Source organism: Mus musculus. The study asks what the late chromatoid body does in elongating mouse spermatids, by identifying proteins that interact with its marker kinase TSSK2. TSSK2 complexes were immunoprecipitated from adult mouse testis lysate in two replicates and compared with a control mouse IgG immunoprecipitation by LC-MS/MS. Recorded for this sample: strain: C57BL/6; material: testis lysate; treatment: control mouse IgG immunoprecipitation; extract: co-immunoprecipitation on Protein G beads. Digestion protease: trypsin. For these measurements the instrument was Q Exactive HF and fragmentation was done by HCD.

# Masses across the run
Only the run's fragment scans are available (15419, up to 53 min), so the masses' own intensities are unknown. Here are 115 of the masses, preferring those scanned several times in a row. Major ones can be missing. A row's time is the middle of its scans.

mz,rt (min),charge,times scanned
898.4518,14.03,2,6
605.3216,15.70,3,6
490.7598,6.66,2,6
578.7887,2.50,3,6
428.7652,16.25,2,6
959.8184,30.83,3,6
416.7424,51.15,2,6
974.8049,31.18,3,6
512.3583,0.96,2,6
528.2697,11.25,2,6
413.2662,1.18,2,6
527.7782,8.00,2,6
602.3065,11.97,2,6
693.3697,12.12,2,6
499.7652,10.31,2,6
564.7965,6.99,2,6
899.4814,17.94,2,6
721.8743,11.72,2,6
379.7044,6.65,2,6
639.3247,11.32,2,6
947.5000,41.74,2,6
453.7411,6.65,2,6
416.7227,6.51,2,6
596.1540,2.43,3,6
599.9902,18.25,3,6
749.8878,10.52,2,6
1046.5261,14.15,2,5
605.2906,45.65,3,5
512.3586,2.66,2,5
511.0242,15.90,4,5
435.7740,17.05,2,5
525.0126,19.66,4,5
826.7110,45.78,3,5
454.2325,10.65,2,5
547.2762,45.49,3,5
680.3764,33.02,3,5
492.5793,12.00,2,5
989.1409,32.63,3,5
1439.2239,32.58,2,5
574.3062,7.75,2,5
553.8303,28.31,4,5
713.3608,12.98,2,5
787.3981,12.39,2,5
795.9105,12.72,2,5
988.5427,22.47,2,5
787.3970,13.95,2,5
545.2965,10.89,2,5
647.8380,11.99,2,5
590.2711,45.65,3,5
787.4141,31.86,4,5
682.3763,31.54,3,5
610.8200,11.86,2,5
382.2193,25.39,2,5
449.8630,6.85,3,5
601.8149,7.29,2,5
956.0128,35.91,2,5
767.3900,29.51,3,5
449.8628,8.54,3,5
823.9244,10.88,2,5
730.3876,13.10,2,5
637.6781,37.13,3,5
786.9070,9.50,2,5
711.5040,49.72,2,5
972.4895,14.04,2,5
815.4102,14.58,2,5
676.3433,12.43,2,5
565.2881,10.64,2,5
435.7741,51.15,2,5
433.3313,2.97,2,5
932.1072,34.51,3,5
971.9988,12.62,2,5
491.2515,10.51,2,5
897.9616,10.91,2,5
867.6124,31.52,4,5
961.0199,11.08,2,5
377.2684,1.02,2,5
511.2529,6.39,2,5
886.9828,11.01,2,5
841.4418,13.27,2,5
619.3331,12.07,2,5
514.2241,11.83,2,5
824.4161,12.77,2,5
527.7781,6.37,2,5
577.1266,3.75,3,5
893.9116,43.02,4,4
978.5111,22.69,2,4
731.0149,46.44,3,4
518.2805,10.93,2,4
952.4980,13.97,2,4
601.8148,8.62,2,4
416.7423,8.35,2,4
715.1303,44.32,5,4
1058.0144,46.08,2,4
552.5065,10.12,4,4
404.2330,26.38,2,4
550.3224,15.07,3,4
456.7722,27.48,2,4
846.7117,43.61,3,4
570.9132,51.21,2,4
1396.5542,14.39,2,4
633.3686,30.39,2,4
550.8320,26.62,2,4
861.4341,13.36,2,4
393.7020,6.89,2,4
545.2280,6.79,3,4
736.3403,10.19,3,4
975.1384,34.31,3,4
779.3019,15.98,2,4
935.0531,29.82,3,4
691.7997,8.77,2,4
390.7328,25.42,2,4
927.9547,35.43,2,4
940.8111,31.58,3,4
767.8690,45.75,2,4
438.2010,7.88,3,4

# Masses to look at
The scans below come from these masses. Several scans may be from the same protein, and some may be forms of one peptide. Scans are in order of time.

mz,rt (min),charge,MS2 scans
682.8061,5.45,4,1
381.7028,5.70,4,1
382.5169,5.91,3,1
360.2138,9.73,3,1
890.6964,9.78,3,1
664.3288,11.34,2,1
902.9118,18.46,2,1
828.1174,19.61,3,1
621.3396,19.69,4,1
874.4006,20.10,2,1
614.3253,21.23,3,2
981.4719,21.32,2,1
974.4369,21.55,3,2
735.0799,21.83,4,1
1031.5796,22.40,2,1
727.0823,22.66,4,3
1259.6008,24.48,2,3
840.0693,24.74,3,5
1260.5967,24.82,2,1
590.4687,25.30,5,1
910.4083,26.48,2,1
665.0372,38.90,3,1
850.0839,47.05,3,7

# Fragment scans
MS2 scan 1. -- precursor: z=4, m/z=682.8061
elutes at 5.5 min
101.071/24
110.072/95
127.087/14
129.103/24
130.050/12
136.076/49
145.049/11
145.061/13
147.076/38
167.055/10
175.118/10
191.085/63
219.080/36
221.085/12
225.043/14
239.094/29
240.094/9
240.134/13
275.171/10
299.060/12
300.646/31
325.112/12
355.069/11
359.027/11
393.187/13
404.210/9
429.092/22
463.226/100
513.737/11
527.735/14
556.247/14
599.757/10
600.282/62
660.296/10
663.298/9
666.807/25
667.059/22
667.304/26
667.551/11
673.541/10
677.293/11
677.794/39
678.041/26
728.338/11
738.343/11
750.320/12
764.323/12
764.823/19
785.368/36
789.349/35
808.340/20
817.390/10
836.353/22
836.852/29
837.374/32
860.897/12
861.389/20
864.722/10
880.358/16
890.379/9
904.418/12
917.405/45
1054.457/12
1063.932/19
ID: SGQSSRGERQGSSAGSSSSYGQHGSGSR
Confidence in the match: 90%
Other candidates: none
From: Hornerin (HRNR, Q86YZ3, Homo sapiens), a common contaminant
Peak identities: y5+ = 463.226, imm(H) = 110.072, y6+ = 600.282, imm(Y) = 136.076, y8+ = 785.368, b8+ = 789.349, y6++ = 300.646, imm(Q) = 101.071, b2+ = 145.061, y8++ = 393.187, y22-H2O++ = 1054.457, y14++ = 677.293, y7+ = 728.338, y1+ = 175.118

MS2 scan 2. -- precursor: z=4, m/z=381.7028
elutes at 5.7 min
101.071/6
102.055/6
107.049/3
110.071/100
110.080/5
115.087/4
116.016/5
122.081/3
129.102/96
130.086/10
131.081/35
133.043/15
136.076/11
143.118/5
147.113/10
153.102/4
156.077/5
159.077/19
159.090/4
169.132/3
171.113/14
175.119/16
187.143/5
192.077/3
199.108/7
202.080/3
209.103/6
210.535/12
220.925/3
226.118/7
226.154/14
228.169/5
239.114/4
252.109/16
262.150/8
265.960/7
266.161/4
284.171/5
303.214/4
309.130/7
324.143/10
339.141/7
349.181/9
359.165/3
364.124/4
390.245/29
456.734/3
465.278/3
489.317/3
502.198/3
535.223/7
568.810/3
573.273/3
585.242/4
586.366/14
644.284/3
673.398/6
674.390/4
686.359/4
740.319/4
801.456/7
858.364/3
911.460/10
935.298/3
ID: TPTGQTHQSPVSKR
Confidence in the match: 99%
Other candidates: none
From: Dynein light chain Tctex-type protein 2 (Dynlt2, P11985)
Peak identities: imm(H) = 110.071, y3+ = 390.245, y1+ = 175.119, y5+ = 586.366, a2+ = 171.113, b2+ = 199.108, y7+ = 801.456, y6+ = 673.398, imm(Q) = 101.071, y2+ = 303.214, y4+ = 489.317

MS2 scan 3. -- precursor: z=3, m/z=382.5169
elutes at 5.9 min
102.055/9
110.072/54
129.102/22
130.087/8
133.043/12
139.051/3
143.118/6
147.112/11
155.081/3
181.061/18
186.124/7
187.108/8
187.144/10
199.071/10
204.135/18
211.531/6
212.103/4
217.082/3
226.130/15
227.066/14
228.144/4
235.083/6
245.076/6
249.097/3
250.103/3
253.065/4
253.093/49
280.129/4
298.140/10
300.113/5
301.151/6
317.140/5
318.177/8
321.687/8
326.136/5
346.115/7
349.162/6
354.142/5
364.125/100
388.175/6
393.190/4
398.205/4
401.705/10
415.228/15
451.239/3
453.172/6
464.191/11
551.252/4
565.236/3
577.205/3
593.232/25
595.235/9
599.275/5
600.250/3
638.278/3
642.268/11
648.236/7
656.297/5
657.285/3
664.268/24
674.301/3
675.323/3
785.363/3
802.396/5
ID: EDVC[+57.0215]RAPNGK
Confidence in the match: 99%
Other candidates: none
From: Complement C1q subcomponent subunit A (C1qa, P98086)
Peak identities: y1-H2O+ = 129.102, y2+ = 204.135, y4+ = 415.228, b2-H2O+ = 227.066, imm(C(cam)) = 133.043, b5-H2O+ = 642.268, y1+ = 147.112, y7++ = 401.705, a1+ = 102.055, y2-NH3+ = 187.108, y1-NH3+ = 130.087, y3+ = 318.177, y6++ = 321.687, y2-H2O+ = 186.124, b2+ = 245.076, int. C[+57.0215]RA = 388.175, y3-NH3+ = 301.151, y7+ = 802.396, b3-H2O+ = 326.136, y4-NH3+ = 398.205, y7-NH3++ = 393.190, y8++ = 451.239, y7-NH3+ = 785.363, a2+ = 217.082

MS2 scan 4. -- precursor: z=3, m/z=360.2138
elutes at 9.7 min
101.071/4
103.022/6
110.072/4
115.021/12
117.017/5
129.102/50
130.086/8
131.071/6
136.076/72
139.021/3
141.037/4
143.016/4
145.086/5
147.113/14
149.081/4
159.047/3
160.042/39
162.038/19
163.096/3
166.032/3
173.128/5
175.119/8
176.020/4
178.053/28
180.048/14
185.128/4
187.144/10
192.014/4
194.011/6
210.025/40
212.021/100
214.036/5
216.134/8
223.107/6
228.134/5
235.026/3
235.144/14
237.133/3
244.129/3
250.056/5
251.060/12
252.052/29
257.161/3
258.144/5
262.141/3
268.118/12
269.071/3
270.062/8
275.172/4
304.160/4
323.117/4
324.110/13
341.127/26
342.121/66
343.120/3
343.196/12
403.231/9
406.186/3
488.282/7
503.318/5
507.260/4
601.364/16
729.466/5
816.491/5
ID: VYSKLNVQK
Confidence in the match: 95%
Other candidates: none
From: Ig gamma-1 chain C region, membrane-bound form (Ighg1, P01869)
Peak identities: imm(Y) = 136.076, y1-H2O+ = 129.102, y5+ = 601.364, y1+ = 147.113, a2+ = 235.144, y1-NH3+ = 130.086, y4+ = 488.282, y6+ = 729.466, y7+ = 816.491, y2-NH3+ = 258.144, imm(Q) = 101.071, y2+ = 275.172, y2-H2O+ = 257.161

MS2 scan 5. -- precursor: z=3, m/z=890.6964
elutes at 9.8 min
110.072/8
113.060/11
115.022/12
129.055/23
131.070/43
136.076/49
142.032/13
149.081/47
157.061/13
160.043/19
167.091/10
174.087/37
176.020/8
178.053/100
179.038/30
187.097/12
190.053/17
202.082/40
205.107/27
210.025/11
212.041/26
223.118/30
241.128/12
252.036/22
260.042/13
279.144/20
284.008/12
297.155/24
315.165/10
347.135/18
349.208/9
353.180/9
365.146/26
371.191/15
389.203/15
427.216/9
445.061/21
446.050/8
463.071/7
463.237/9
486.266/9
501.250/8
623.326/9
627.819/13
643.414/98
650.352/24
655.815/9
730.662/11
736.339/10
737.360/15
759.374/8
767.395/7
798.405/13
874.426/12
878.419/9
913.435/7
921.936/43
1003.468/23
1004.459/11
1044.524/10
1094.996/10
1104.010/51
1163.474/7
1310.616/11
ID: GGSGSGSGGYGGDRSGGYGGDRSGGYGGDR with an M+1 precursor
Confidence in the match: 35%
Other candidates: none
From: TAF15 RNA polymerase II, TATA box binding protein (TBP)-associated factor (Taf15, Q8BQ46), if the peptide is right
Peak identities: imm(Y) = 136.076, b3+ = 202.082, y3++ = 174.087

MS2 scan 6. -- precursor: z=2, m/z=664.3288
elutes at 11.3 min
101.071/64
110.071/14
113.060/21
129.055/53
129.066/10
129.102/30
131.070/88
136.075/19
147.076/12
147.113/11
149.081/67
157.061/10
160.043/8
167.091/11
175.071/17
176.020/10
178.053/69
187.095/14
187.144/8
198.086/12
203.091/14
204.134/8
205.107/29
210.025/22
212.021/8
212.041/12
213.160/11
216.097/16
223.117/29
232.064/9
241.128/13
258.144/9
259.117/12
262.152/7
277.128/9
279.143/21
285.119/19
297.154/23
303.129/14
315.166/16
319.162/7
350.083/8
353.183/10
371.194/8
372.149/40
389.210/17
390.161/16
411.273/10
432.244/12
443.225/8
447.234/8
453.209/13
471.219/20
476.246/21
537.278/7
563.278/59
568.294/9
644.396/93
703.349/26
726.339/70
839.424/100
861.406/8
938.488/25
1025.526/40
ID: SSQSVLYSSNQK
Confidence in the match: 99%
Other candidates: none
From: Vk protein (Vk, A0N262)
Peak identities: y7+ = 839.424, y6+ = 726.339, imm(Q) = 101.071, y5+ = 563.278, b4-H2O+ = 372.149, y9+ = 1025.526, y1-H2O+ = 129.102, y8+ = 938.488, int. QSV-H2O = 297.154, y4+ = 476.246, b5-H2O+ = 471.219, imm(Y) = 136.075, b3-H2O+ = 285.119, y3+ = 389.210, b2+ = 175.071, b4+ = 390.161, int. QSV = 315.166, b3+ = 303.129, a2+ = 147.076, y1+ = 147.113, b2-H2O+ = 157.061, y2-NH3+ = 258.144, y10-H2O++ = 568.294

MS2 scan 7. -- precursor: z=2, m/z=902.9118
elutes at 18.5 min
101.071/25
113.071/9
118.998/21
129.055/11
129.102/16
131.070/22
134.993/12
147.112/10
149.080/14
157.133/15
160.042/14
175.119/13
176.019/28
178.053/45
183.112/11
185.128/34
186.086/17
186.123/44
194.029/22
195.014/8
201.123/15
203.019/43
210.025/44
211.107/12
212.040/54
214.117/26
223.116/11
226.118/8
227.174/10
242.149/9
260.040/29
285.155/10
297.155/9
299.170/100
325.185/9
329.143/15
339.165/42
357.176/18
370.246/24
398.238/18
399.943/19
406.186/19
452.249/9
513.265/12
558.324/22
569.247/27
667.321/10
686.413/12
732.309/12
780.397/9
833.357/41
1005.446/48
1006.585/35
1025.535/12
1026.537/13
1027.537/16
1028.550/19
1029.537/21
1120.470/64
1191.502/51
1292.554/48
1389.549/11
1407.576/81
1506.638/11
ID: IANVDTADTATYYC[+57.0215]AR
Confidence in the match: 99%
Other candidates: none
From: Immunoglobulin heavy variable 8-8 (Ighv8-8, A0A0A6YXQ0)
Peak identities: b3+ = 299.170, y12+ = 1407.576, y9+ = 1120.470, y10+ = 1191.502, y11+ = 1292.554, y8+ = 1005.446, y6+ = 833.357, b2+ = 185.128, y4+ = 569.247, a4+ = 370.246, y3+ = 406.186, b4+ = 398.238, a2+ = 157.133, int. NVD = 329.143, y1+ = 175.119, b5+ = 513.265, y5+ = 732.309, y13+ = 1506.638, int. ANV = 285.155

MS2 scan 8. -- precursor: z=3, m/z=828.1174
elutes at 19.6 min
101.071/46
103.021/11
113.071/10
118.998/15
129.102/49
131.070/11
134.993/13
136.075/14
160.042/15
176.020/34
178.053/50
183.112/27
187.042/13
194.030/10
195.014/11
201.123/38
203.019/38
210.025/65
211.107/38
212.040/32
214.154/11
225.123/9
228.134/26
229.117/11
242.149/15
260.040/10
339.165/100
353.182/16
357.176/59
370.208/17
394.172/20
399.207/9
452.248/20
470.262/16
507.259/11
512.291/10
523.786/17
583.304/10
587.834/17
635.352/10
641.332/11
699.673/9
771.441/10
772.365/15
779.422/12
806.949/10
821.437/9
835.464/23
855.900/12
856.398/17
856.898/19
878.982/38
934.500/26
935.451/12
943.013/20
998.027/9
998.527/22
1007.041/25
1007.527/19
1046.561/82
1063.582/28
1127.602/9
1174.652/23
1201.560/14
ID: EVQLQQSGPELVKPGASVKISC[+57.0215]K
Confidence in the match: 70%
Other candidates: EVQLQQSGPELVKPGASVKLSC[+57.0215]K (confidence 30%)
Mass alone cannot separate the I and L versions.
From: Immunoglobulin heavy variable 1-26 (Ighv1-26, A0A075B5V0) (or a close relative)
Peak identities for the leading candidate: b3-H2O+ = 339.165, y10+ = 1046.561, b3+ = 357.176, y1-H2O+ = 129.102, imm(Q) = 101.071, b2-H2O+ = 211.107, a2+ = 201.123, y17++ = 878.982, y20++ = 1063.582, int. VQ = 228.134, y18-NH3++ = 934.500, y19++ = 1007.041, y16++ = 835.464, y11+ = 1174.652, y19-NH3++ = 998.527, y3+ = 394.172, b4-H2O+ = 452.248, y18++ = 943.013, y10++ = 523.786, int. QLQ = 370.208, y11++ = 587.834, b4+ = 470.262, int. QL = 242.149, int. QL-CO = 214.154, y4+ = 507.259, b2+ = 229.117, y15++ = 806.949, y5+ = 635.352, y19-H2O++ = 998.027, y21++ = 1127.602

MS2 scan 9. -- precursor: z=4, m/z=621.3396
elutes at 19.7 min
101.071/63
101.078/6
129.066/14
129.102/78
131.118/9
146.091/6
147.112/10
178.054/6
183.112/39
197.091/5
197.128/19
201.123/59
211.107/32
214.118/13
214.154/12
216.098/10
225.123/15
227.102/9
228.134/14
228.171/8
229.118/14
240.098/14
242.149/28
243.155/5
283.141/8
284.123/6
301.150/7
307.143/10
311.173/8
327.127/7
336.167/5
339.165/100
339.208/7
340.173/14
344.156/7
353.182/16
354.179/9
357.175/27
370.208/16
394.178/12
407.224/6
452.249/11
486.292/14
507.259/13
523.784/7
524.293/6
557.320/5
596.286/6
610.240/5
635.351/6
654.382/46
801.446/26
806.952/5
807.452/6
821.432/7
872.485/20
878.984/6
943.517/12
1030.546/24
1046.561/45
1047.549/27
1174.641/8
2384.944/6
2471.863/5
ID: EVQLQQSGPELVKPGASVKISC[+57.0215]K
Confidence in the match: 70%
Other candidates: EVQLQQSGPELVKPGASVKLSC[+57.0215]K (confidence 30%)
Mass alone cannot separate the I and L versions.
From: Immunoglobulin heavy variable 1-26 (Ighv1-26, A0A075B5V0) (or a close relative)
Peak identities for the leading candidate: b3-H2O+ = 339.165, y1-H2O+ = 129.102, imm(Q) = 101.071, a2+ = 201.123, y10+ = 1046.561, b2-H2O+ = 211.107, b3+ = 357.175, int. QLQ = 370.208, b2+ = 229.118, y4+ = 507.259, y3+ = 394.178, b4-H2O+ = 452.249, y1+ = 147.112, int. GAS = 216.098, y2+ = 307.143, y11+ = 1174.641, int. QQS = 344.156, y10++ = 523.784, y5+ = 635.351, int. GPE = 284.123, y15++ isotope = 807.452, y17++ = 878.984, y16+++ = 557.320, y15++ = 806.952

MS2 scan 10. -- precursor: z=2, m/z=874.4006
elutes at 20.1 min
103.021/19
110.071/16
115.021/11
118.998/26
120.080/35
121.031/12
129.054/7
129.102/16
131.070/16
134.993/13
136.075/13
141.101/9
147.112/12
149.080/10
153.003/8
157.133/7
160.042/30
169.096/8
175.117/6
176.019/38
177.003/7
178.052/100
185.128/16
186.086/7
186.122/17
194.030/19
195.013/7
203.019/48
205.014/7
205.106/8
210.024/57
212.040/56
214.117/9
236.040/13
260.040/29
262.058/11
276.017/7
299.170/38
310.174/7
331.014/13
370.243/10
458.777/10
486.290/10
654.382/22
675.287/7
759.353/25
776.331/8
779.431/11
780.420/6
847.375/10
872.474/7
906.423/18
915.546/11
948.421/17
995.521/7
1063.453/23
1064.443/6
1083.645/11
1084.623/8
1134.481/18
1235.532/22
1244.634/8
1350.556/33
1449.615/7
Against scan 7, the neutral mass is about 57.02 Da lighter. Recurring here: scan 7's b2+, b3+ and y1+. Shifted by that mass: that scan's y5+ to 675.287, y6+ to 776.331, y8+ to 948.421, y9+ to 1063.453, y10+ to 1134.481.
ID: IANVDTADTATYYCAR
Confidence in the match: 99%
Other candidates: none
From: Immunoglobulin heavy variable 8-8 (Ighv8-8, A0A0A6YXQ0)
Peak identities: b3+ = 299.170, y12+ = 1350.556, y9+ = 1063.453, y11+ = 1235.532, y10+ = 1134.481, y8+ = 948.421, b2+ = 185.128, imm(Y) = 136.075, y7+ = 847.375, y6+ = 776.331, a2+ = 157.133, y5+ = 675.287, y13+ = 1449.615, y1+ = 175.117

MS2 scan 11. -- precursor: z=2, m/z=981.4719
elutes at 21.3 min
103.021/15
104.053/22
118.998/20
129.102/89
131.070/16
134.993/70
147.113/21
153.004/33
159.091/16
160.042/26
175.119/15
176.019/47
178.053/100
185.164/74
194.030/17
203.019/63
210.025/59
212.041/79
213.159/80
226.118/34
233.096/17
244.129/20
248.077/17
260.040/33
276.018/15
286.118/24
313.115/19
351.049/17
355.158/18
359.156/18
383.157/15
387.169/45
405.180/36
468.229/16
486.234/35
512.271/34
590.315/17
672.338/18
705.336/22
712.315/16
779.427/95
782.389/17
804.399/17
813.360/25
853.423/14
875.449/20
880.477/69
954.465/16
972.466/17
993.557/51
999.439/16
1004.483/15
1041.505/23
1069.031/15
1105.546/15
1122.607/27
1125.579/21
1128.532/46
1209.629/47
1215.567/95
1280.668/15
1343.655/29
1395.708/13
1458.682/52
ID: ATMTVDKSSSTAYMELAR
Confidence in the match: 99%
Other candidates: none
From: Immunoglobulin heavy variable V1-67 (Ighv1-67, A0A0G2JFN9)
Peak identities: y11+ = 1215.567, y13+ = 1458.682, y10+ = 1128.532, b4-H2O+ = 387.169, b4+ = 405.180, b5-H2O+ = 486.234, y12+ = 1343.655, b3-H2O+ = 286.118, y9+ = 1041.505, imm(M) = 104.053, y12++ = 672.338, y6+ = 782.389, parent-H2O++ = 972.466, y8+ = 954.465, y1+ = 175.119, y7+ = 853.423

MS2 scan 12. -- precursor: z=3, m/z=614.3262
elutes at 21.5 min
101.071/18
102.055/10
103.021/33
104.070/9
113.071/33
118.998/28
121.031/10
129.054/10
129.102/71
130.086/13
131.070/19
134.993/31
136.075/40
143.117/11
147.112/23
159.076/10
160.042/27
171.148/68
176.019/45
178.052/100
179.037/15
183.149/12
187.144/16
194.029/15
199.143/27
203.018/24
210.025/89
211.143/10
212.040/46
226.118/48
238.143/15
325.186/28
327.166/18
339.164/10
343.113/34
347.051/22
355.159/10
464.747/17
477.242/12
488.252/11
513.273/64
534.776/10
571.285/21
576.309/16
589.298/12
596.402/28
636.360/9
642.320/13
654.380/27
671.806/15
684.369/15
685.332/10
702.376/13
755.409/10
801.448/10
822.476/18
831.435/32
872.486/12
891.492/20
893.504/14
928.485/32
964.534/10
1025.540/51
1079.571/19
ID: unidentified

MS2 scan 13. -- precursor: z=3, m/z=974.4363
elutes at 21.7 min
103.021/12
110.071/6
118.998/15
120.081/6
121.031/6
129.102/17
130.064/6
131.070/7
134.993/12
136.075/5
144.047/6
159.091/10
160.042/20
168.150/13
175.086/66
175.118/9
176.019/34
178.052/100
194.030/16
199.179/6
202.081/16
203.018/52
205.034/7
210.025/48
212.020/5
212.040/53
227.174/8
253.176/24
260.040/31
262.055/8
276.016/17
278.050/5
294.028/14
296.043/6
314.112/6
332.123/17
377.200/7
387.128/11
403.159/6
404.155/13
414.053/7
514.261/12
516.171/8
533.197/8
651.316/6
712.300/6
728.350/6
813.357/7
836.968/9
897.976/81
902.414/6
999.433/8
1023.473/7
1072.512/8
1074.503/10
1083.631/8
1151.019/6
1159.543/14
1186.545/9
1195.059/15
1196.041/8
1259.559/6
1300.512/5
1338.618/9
ID: SNW[+15.9949]EAGNTFTC[+57.0215]SVLHEGLHNHHTEK
Confidence in the match: 40%
Other candidates: none
From: Ig gamma-1 chain C region, membrane-bound form (Ighg1, P01869), if the peptide is right
Peak identities: y1-H2O+ = 129.102, b2+ = 202.081, y21++ = 1195.059, y20++ = 1159.543, b3+ = 404.155, y4+ = 514.261, b3-NH3+ = 387.128, imm(W) = 159.091, y21-NH3++ = 1186.545, y11+ = 1338.618, b4+ = 533.197, y9+ = 1072.512, b4-NH3+ = 516.171, y3+ = 377.200, y17++ = 1023.473, y5+ = 651.316, y20-NH3++ = 1151.019, imm(H) = 110.071, y22++ = 1259.559, imm(F) = 120.081, y7+ = 902.414

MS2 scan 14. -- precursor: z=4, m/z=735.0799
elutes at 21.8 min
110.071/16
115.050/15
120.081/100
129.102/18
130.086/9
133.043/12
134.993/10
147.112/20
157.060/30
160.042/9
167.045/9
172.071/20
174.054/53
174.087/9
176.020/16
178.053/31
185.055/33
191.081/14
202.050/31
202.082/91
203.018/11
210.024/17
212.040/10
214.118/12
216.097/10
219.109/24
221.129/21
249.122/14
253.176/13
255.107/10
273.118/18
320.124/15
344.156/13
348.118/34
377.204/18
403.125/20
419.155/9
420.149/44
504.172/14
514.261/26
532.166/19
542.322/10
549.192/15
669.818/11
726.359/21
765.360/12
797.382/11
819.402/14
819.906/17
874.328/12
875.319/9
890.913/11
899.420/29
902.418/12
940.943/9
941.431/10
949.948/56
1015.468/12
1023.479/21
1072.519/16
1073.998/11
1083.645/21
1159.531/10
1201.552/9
ID: SNW[+31.9898]EAGNTFTC[+57.0215]SVLHEGLHNHHTEK
Confidence in the match: 90%
Other candidates: none
From: Ig gamma-1 chain C region, membrane-bound form (Ighg1, P01869)
Peak identities: imm(F) = 120.081, b2+ = 202.082, y16++ = 949.948, b3+ = 420.149, int. W[+31.9898]E = 348.118, b2-NH3+ = 185.055, y15++ = 899.420, y4+ = 514.261, y12++ = 726.359, y17++ = 1023.479, b3-NH3+ = 403.125, y1+ = 147.112, int. GN = 172.071, b4-NH3+ = 532.166, int. GNT = 273.118, y3+ = 377.204, y1-H2O+ = 129.102, y14++ isotope = 819.906, y9+ = 1072.519, imm(H) = 110.071, b4+ = 549.192, int. W[+31.9898]E-CO = 320.124, y14++ = 819.402, y4-NH3++ = 249.122, int. AGNT = 344.156, y6+ = 765.360, b8-H2O+ = 874.328, y7+ = 902.418, imm(C(cam)) = 133.043, y18++ = 1073.998, y11++ = 669.818, y15-NH3++ = 890.913, int. NT = 216.097, y16-NH3++ = 941.431, y20++ = 1159.531, int. GNT-H2O = 255.107, b8-NH3+ = 875.319, y10+ = 1201.552, a2+ = 174.087, y1-NH3+ = 130.086, int. W[+31.9898]EA = 419.155, y16-H2O++ = 940.943

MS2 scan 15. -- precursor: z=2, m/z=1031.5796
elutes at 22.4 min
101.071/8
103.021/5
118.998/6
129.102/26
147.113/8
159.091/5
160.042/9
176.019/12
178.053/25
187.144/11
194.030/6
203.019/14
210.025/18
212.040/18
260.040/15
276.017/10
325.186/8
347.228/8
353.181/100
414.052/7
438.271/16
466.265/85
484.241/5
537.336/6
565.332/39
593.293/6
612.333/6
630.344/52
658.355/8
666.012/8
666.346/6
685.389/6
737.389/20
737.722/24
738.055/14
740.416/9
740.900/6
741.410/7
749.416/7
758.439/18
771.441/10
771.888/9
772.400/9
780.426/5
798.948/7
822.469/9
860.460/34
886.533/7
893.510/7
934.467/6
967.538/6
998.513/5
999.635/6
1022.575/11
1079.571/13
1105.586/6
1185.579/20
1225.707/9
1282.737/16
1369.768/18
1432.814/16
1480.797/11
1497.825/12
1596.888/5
ID: [-17.0265]-QIQLVQSGPELKKPGETVK
Confidence in the match: 99%
Other candidates: none
From: Anti-V3 immunglobulin heavy chain (A0A978W7D4)
Peak identities: b3+ = 353.181, b4+ = 466.265, y6+ = 630.344, b5+ = 565.332, y1-H2O+ = 129.102, y13+ = 1369.768, y7+ = 758.439, b13+ = 1432.814, y12+ = 1282.737, a4+ = 438.271, y14+ = 1497.825, y14-NH3+ = 1480.797, parent-H2O++ = 1022.575, y11+ = 1225.707, y1+ = 147.113, y3+ = 347.228, a3+ = 325.186, imm(Q) = 101.071, y8+ = 886.533, y14++ = 749.416, y15++ = 798.948, y7-NH3+ = 741.410, y14-NH3++ = 740.900, y6-H2O+ = 612.333, y13++ = 685.389, a5+ = 537.336, int. PGETV = 484.241, y15+ = 1596.888, b7+ = 780.426

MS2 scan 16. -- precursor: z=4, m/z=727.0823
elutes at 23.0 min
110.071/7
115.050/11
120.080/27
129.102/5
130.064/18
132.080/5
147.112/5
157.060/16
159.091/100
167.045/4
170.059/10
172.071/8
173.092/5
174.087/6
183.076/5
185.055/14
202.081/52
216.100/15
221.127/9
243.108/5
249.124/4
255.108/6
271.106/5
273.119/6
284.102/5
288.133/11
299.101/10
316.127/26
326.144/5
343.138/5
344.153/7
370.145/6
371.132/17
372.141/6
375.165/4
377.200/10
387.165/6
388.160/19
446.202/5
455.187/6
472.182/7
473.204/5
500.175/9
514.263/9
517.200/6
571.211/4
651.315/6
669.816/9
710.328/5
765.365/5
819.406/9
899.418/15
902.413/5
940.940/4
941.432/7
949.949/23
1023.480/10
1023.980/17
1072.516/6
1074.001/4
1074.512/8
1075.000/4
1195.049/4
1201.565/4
Against scan 14, the neutral mass is about 31.99 Da lighter. Recurring here: that scan's y9+, y10+, y11++, y14++, y15++, y16++, y17++ and y18++. Moved by the same mass: that scan's b3+ to 388.160, b4+ to 517.200.
ID: SNWEAGNTFTC[+57.0215]SVLHEGLHNHHTEK
Confidence in the match: 99%
Other candidates: none
From: Ig gamma-1 chain C region, membrane-bound form (Ighg1, P01869)
Peak identities: imm(W) = 159.091, b2+ = 202.081, imm(F) = 120.080, int. WE = 316.127, y16++ = 949.949, b3+ = 388.160, b3-NH3+ = 371.132, y17++ isotope = 1023.980, y15++ = 899.418, b2-NH3+ = 185.055, int. WE-CO = 288.133, y17++ = 1023.480, y3+ = 377.200, b4-NH3+ = 500.175, y14++ = 819.406, y4+ = 514.263, y11++ = 669.816, int. GN = 172.071, y18++ isotope = 1074.512, int. AGNT = 344.153, imm(H) = 110.071, y16-NH3++ = 941.432, y5+ = 651.315, a2+ = 174.087, int. WEA = 387.165, y9+ = 1072.516, int. GNT = 273.119, int. GNT-H2O = 255.108, b3-H2O+ = 370.145, b4+ = 517.200, int. AGN = 243.108, y6+ = 765.365, y1+ = 147.112, y7+ = 902.413, y1-H2O+ = 129.102, y10+ = 1201.565, b5-NH3+ = 571.211, y16-H2O++ = 940.940, y4-NH3++ = 249.124, y21++ = 1195.049, y18++ = 1074.001

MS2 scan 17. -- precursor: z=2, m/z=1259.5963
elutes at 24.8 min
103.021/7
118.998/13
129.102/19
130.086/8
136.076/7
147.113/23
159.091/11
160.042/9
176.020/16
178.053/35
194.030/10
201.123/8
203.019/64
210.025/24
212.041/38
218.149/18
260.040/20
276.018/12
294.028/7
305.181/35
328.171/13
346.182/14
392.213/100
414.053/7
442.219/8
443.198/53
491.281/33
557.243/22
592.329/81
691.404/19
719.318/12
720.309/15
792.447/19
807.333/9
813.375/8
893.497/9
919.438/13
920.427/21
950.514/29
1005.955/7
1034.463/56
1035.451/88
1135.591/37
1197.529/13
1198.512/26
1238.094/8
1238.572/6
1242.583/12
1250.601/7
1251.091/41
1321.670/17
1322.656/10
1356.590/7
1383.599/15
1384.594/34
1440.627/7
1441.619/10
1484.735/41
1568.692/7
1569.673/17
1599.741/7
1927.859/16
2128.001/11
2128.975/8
ID: NYGSSYGYFDVWGAGTTVTVSSAK with an M+1 precursor
Confidence in the match: 85%
Other candidates: none
From: Anti-H5N1 hemagglutinin monoclonal anitbody H5M9 heavy chain (U5LP42)
Peak identities: y4+ = 392.213, y6+ = 592.329, y3+ = 305.181, y5+ = 491.281, y10+ = 950.514, y1+ = 147.113, y1-H2O+ = 129.102, y7+ = 691.404, y8+ = 792.447, y2+ = 218.149, imm(W) = 159.091, y9+ = 893.497, y1-NH3+ = 130.086, y2-NH3+ = 201.123, imm(Y) = 136.076

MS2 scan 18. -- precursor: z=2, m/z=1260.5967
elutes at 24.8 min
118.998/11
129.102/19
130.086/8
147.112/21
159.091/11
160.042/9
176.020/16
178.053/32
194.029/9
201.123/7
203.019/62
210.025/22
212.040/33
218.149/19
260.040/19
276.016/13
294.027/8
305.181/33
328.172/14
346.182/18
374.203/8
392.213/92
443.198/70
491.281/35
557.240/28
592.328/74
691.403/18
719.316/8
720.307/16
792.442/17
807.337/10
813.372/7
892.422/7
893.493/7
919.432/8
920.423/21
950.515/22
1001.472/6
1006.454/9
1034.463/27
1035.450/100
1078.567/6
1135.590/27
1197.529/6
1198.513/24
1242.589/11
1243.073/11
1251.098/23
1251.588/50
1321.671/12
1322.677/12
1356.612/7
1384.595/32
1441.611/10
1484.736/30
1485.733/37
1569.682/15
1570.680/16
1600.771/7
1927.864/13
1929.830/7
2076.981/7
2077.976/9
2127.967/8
ID: NYGSSYGYFDVWGAGTTVTVSSAK with an M+3 precursor
Confidence in the match: 90%
Other candidates: none
From: Anti-H5N1 hemagglutinin monoclonal anitbody H5M9 heavy chain (U5LP42)
Peak identities: y4+ = 392.213, y6+ = 592.328, y5+ = 491.281, y3+ = 305.181, y10+ = 950.515, y1+ = 147.112, y1-H2O+ = 129.102, y2+ = 218.149, y7+ = 691.403, y8+ = 792.442, imm(W) = 159.091, y20-H2O+ = 2077.976, y4-H2O+ = 374.203, y1-NH3+ = 130.086, y2-NH3+ = 201.123, y9+ = 893.493, y12+ = 1078.567

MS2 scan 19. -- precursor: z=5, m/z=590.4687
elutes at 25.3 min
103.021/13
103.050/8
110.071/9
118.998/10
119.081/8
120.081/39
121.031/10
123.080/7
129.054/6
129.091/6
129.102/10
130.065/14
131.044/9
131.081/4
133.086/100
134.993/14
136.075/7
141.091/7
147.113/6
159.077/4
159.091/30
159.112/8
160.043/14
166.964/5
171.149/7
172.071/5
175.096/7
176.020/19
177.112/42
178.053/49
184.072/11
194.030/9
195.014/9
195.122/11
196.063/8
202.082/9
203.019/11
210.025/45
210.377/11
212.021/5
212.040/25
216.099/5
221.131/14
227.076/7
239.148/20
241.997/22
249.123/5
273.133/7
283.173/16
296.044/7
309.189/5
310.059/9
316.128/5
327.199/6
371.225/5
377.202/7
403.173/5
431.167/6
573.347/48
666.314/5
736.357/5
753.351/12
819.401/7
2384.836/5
ID: no peptide assigned

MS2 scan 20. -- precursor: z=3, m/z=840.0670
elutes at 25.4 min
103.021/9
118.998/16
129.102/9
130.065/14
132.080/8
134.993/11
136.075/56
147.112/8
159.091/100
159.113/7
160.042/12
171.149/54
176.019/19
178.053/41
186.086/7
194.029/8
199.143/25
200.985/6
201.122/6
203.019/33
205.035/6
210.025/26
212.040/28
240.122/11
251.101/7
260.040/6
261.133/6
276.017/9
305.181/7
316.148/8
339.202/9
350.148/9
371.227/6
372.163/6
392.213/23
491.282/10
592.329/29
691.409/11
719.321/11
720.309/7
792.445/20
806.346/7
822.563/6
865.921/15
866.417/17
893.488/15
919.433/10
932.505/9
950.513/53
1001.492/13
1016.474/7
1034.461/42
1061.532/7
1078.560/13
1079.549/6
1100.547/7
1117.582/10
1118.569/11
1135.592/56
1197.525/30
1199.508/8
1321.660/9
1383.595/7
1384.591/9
ID: NYGSSYGYFDVWGAGTTVTVSSAK with an M+1 precursor
Confidence in the match: 85%
Other candidates: N[+0.9840]YGSSYGYFDVWGAGTTVTVSSAK (confidence 5%)
The 1 Da shift has two readings: isotope or deamidation.
From: Anti-H5N1 hemagglutinin monoclonal anitbody H5M9 heavy chain (U5LP42)
Peak identities for the leading candidate: imm(W) = 159.091, imm(Y) = 136.075, y10+ = 950.513, y6+ = 592.329, y4+ = 392.213, y8+ = 792.445, y9+ = 893.488, y12+ = 1078.560, y5+ = 491.282, y10-H2O+ = 932.505, y1-H2O+ = 129.102, y1+ = 147.112, int. GAG = 186.086, y3+ = 305.181, int. WGAG = 372.163, y2-NH3+ = 201.122

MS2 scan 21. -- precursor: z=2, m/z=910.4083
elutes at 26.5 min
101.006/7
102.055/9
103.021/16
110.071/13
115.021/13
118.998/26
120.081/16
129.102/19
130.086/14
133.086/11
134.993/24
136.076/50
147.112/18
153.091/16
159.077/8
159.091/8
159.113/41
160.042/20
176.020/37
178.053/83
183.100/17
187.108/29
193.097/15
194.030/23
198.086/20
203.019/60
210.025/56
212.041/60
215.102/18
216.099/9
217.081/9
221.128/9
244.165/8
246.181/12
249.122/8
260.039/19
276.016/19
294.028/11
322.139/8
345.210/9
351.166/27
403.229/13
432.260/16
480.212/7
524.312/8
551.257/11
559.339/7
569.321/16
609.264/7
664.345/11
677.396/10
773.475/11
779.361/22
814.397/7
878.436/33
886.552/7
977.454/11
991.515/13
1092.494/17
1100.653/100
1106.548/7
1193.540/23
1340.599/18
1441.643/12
ID: ASGYTFTDYNMHWVK
Confidence in the match: 99%
Other candidates: none
From: Ig heavy chain V region 108A (Igh-VJ558, P01758)
Peak identities: imm(Y) = 136.076, y9+ = 1193.540, b3-H2O+ = 198.086, y1-H2O+ = 129.102, y10+ = 1340.599, y1+ = 147.112, y8+ = 1092.494, imm(F) = 120.081, y4+ = 569.321, y3+ = 432.260, y1-NH3+ = 130.086, imm(H) = 110.071, y2+ = 246.181, y11+ = 1441.643, y7+ = 977.454, b3+ = 216.099, b2+ = 159.077, int. GYT = 322.139, imm(W) = 159.091, y6+ = 814.397, b5+ = 480.212, b6-H2O+ = 609.264

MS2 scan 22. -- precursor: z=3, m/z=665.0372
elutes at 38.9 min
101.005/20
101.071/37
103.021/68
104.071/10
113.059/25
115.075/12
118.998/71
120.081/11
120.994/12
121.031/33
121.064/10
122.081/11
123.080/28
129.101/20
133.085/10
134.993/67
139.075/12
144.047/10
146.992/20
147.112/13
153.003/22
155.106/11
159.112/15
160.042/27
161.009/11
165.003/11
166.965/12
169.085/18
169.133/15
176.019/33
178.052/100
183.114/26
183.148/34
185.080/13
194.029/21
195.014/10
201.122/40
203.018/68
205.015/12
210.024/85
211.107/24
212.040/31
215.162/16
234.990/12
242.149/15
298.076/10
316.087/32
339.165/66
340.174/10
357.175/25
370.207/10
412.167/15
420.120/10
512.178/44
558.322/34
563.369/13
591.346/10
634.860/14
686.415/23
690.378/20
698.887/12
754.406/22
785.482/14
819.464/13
ID: QVQLQQSGPELVKPGASVK
Confidence in the match: 90%
Other candidates: none
From: Immunoglobulin heavy variable 1-75 (Ighv1-75, A0A075B5Y2)
Peak identities: b3-NH3+ = 339.165, a1+ = 101.071, y6+ = 558.322, b2-NH3+ = 211.107, y7+ = 686.415, y15-NH3++ = 754.406, y1-H2O+ = 129.101, y14-NH3++ = 690.378, y8+ = 785.482, y13++ = 634.860, y16++ = 819.464, y1+ = 147.112, y14++ = 698.887, y12++ = 591.346

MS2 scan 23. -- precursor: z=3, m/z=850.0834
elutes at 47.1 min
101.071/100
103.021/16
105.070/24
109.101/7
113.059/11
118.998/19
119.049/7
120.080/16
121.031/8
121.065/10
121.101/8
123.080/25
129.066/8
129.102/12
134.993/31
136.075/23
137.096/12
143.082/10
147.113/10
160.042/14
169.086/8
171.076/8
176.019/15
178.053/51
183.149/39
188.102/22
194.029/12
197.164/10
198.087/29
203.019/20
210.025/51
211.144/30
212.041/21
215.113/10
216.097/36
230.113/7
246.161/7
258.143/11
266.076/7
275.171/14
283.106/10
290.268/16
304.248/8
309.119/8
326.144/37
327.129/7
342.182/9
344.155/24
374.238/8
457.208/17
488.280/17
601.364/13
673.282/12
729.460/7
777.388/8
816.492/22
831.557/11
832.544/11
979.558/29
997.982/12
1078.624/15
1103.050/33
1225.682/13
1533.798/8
Compared with scan 4, the neutral mass is about 1469.61 Da heavier. The peaks in common include scan 4's y1+, y2+, y4+, y5+, y6+ and y7+.
ID: NTQPIMDTDGSYFVYSKLNVQK
Confidence in the match: 99%
Other candidates: none
From: Ig gamma-1 chain C region, membrane-bound form (Ighg1, P01869) (or a close relative)
Peak identities: imm(Q) = 101.071, b3-H2O+ = 326.144, b2+ = 216.097, y19++ = 1103.050, y8+ = 979.558, b2-H2O+ = 198.087, b3+ = 344.155, imm(Y) = 136.075, a2+ = 188.102, y7+ = 816.492, int. PIMD = 457.208, y4+ = 488.280, imm(F) = 120.080, y9+ = 1078.624, y2+ = 275.171, y5+ = 601.364, y10+ = 1225.682, y17++ = 997.982, int. PIMDTD = 673.282, y1-H2O+ = 129.102, y2-NH3+ = 258.143, y1+ = 147.113, int. PIM = 342.182, y3+ = 374.238, y6+ = 729.460, b3-NH3+ = 327.129

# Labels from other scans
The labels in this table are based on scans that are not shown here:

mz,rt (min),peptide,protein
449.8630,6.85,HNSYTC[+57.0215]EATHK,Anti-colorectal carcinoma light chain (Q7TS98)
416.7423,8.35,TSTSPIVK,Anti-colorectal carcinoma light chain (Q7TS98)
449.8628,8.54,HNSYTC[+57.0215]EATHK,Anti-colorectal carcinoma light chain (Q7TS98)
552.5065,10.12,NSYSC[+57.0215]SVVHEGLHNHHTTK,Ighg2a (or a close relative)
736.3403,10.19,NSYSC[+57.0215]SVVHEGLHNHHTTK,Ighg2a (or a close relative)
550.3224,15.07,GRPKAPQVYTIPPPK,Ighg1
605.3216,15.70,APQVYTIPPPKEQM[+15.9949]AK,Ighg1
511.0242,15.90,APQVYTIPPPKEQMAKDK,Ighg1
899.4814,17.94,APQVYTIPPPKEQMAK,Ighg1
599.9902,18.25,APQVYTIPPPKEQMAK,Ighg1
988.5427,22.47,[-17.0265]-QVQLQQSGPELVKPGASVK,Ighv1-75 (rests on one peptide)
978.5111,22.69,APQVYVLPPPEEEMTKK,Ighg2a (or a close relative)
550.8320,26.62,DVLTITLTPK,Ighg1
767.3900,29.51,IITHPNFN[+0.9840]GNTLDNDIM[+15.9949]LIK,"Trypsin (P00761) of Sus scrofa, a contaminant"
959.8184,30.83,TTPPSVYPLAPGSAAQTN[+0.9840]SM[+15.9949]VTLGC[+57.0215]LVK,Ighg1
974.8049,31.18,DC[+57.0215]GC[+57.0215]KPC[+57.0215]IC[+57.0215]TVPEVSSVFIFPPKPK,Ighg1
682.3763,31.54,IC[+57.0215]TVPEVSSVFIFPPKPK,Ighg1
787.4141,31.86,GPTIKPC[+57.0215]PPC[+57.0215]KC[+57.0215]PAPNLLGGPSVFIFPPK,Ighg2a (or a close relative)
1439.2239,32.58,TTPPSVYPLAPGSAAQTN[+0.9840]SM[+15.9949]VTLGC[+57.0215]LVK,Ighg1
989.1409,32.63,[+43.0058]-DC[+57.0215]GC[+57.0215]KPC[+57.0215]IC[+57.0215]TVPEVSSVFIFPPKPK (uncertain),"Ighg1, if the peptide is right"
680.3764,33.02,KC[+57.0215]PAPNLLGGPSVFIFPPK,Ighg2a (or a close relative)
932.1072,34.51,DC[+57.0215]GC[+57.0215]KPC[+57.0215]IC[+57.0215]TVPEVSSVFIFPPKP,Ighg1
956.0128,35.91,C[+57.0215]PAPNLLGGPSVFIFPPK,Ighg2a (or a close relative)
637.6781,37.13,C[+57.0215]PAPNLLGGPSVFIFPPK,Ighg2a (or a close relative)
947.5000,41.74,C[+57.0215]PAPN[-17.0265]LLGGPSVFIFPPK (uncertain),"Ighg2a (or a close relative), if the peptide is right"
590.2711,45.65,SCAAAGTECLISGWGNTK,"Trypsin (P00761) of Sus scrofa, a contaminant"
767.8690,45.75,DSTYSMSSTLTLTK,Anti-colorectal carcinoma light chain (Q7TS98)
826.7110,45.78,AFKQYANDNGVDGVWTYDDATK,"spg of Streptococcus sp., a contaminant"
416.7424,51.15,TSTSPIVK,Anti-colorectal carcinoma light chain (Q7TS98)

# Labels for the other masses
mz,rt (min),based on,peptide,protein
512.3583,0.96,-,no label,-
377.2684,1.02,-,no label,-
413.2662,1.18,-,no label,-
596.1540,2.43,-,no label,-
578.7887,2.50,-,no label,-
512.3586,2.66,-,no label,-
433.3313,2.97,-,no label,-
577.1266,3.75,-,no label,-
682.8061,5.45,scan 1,SGQSSRGERQGSSAGSSSSYGQHGSGSR,"HRNR of Homo sapiens, a contaminant"
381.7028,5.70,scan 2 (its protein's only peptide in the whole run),TPTGQTHQSPVSKR,Dynlt2 (rests on one peptide)
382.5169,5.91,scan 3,EDVC[+57.0215]RAPNGK,C1qa
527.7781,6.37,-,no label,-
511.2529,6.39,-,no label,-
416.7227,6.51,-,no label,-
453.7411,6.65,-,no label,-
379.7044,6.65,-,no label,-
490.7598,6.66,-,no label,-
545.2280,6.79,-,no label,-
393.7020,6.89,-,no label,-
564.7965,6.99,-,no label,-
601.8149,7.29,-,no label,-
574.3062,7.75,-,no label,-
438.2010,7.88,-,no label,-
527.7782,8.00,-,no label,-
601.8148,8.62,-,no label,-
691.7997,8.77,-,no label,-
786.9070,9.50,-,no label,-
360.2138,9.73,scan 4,VYSKLNVQK,Ighg1
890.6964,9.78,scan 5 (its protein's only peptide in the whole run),GGSGSGSGGYGGDRSGGYGGDRSGGYGGDR with an M+1 precursor (only a guess),"Taf15, if the peptide is right (rests on one peptide)"
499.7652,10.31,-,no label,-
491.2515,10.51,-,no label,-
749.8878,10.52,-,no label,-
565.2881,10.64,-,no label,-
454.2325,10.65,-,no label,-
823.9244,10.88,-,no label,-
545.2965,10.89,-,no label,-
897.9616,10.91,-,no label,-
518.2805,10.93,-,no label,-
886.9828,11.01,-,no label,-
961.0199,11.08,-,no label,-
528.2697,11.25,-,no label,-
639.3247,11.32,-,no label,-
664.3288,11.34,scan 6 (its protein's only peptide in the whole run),SSQSVLYSSNQK,Vk protein (A0N262) (rests on one peptide)
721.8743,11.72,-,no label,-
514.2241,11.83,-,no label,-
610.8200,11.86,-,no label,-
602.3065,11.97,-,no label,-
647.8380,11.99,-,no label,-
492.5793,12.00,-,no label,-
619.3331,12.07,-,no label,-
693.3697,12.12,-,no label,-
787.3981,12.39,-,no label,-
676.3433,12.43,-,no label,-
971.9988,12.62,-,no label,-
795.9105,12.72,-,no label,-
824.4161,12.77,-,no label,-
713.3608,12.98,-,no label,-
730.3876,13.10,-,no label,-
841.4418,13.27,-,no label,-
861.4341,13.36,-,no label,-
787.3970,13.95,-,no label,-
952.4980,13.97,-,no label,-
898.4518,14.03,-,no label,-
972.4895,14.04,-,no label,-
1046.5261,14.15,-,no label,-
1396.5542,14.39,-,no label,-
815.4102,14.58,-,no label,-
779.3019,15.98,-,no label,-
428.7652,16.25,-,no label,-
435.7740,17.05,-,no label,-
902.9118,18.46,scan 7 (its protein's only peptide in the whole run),IANVDTADTATYYC[+57.0215]AR,Ighv8-8 (rests on one peptide)
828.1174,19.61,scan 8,EVQLQQSGPELVKPGASVKISC[+57.0215]K (I or L uncertain),Ighv1-26 (or a close relative)
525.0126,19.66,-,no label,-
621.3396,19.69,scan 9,EVQLQQSGPELVKPGASVKISC[+57.0215]K (I or L uncertain),Ighv1-26 (or a close relative)
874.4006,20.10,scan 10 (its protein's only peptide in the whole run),IANVDTADTATYYCAR,Ighv8-8 (rests on one peptide)
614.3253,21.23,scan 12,no label,-
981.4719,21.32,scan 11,ATMTVDKSSSTAYMELAR,Ighv1-67
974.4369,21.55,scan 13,SNW[+15.9949]EAGNTFTC[+57.0215]SVLHEGLHNHHTEK (only a guess),"Ighg1, if the peptide is right"
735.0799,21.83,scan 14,SNW[+31.9898]EAGNTFTC[+57.0215]SVLHEGLHNHHTEK,Ighg1
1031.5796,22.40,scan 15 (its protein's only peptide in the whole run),[-17.0265]-QIQLVQSGPELKKPGETVK,Anti-V3 immunglobulin heavy chain (A0A978W7D4) (rests on one peptide)
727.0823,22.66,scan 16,SNWEAGNTFTC[+57.0215]SVLHEGLHNHHTEK,Ighg1
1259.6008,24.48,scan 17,NYGSSYGYFDVWGAGTTVTVSSAK with an M+1 precursor,Anti-H5N1 hemagglutinin monoclonal anitbody H5M9 heavy chain (U5LP42)
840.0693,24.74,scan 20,NYGSSYGYFDVWGAGTTVTVSSAK with an M+1 precursor,Anti-H5N1 hemagglutinin monoclonal anitbody H5M9 heavy chain (U5LP42)
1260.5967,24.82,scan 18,NYGSSYGYFDVWGAGTTVTVSSAK with an M+3 precursor,Anti-H5N1 hemagglutinin monoclonal anitbody H5M9 heavy chain (U5LP42)
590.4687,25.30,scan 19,no label,-
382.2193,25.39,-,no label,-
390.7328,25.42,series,"probably an ethoxylated polymer, one of a series with steps of C2H4O",-
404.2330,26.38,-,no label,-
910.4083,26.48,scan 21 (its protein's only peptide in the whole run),ASGYTFTDYNMHWVK,Igh-VJ558 (rests on one peptide)
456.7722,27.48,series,"probably an ethoxylated polymer, one of a series with steps of C2H4O",-
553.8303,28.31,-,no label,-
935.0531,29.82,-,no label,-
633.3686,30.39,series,"probably an ethoxylated polymer, one of a series with steps of C2H4O",-
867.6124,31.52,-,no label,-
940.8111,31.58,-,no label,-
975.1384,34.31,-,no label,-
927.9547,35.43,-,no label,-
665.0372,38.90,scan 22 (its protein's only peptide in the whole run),QVQLQQSGPELVKPGASVK,Ighv1-75 (rests on one peptide)
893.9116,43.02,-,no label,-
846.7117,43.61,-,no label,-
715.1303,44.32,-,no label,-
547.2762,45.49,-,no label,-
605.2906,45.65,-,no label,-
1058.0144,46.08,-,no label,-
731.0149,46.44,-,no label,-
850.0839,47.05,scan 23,NTQPIMDTDGSYFVYSKLNVQK,Ighg1 (or a close relative)
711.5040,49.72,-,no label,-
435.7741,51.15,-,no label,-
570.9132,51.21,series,"probably an ethoxylated polymer, one of a series with steps of C2H4O",-

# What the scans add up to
- Scans 4, 14, 16 and 23: 3 peptides of Ig gamma-1 chain C region, membrane-bound form (Ighg1, P01869). These scans cover residues 270-316 of its 393 residues. 1 of the peptides could also come from a close relative. Scan 13 may belong here too.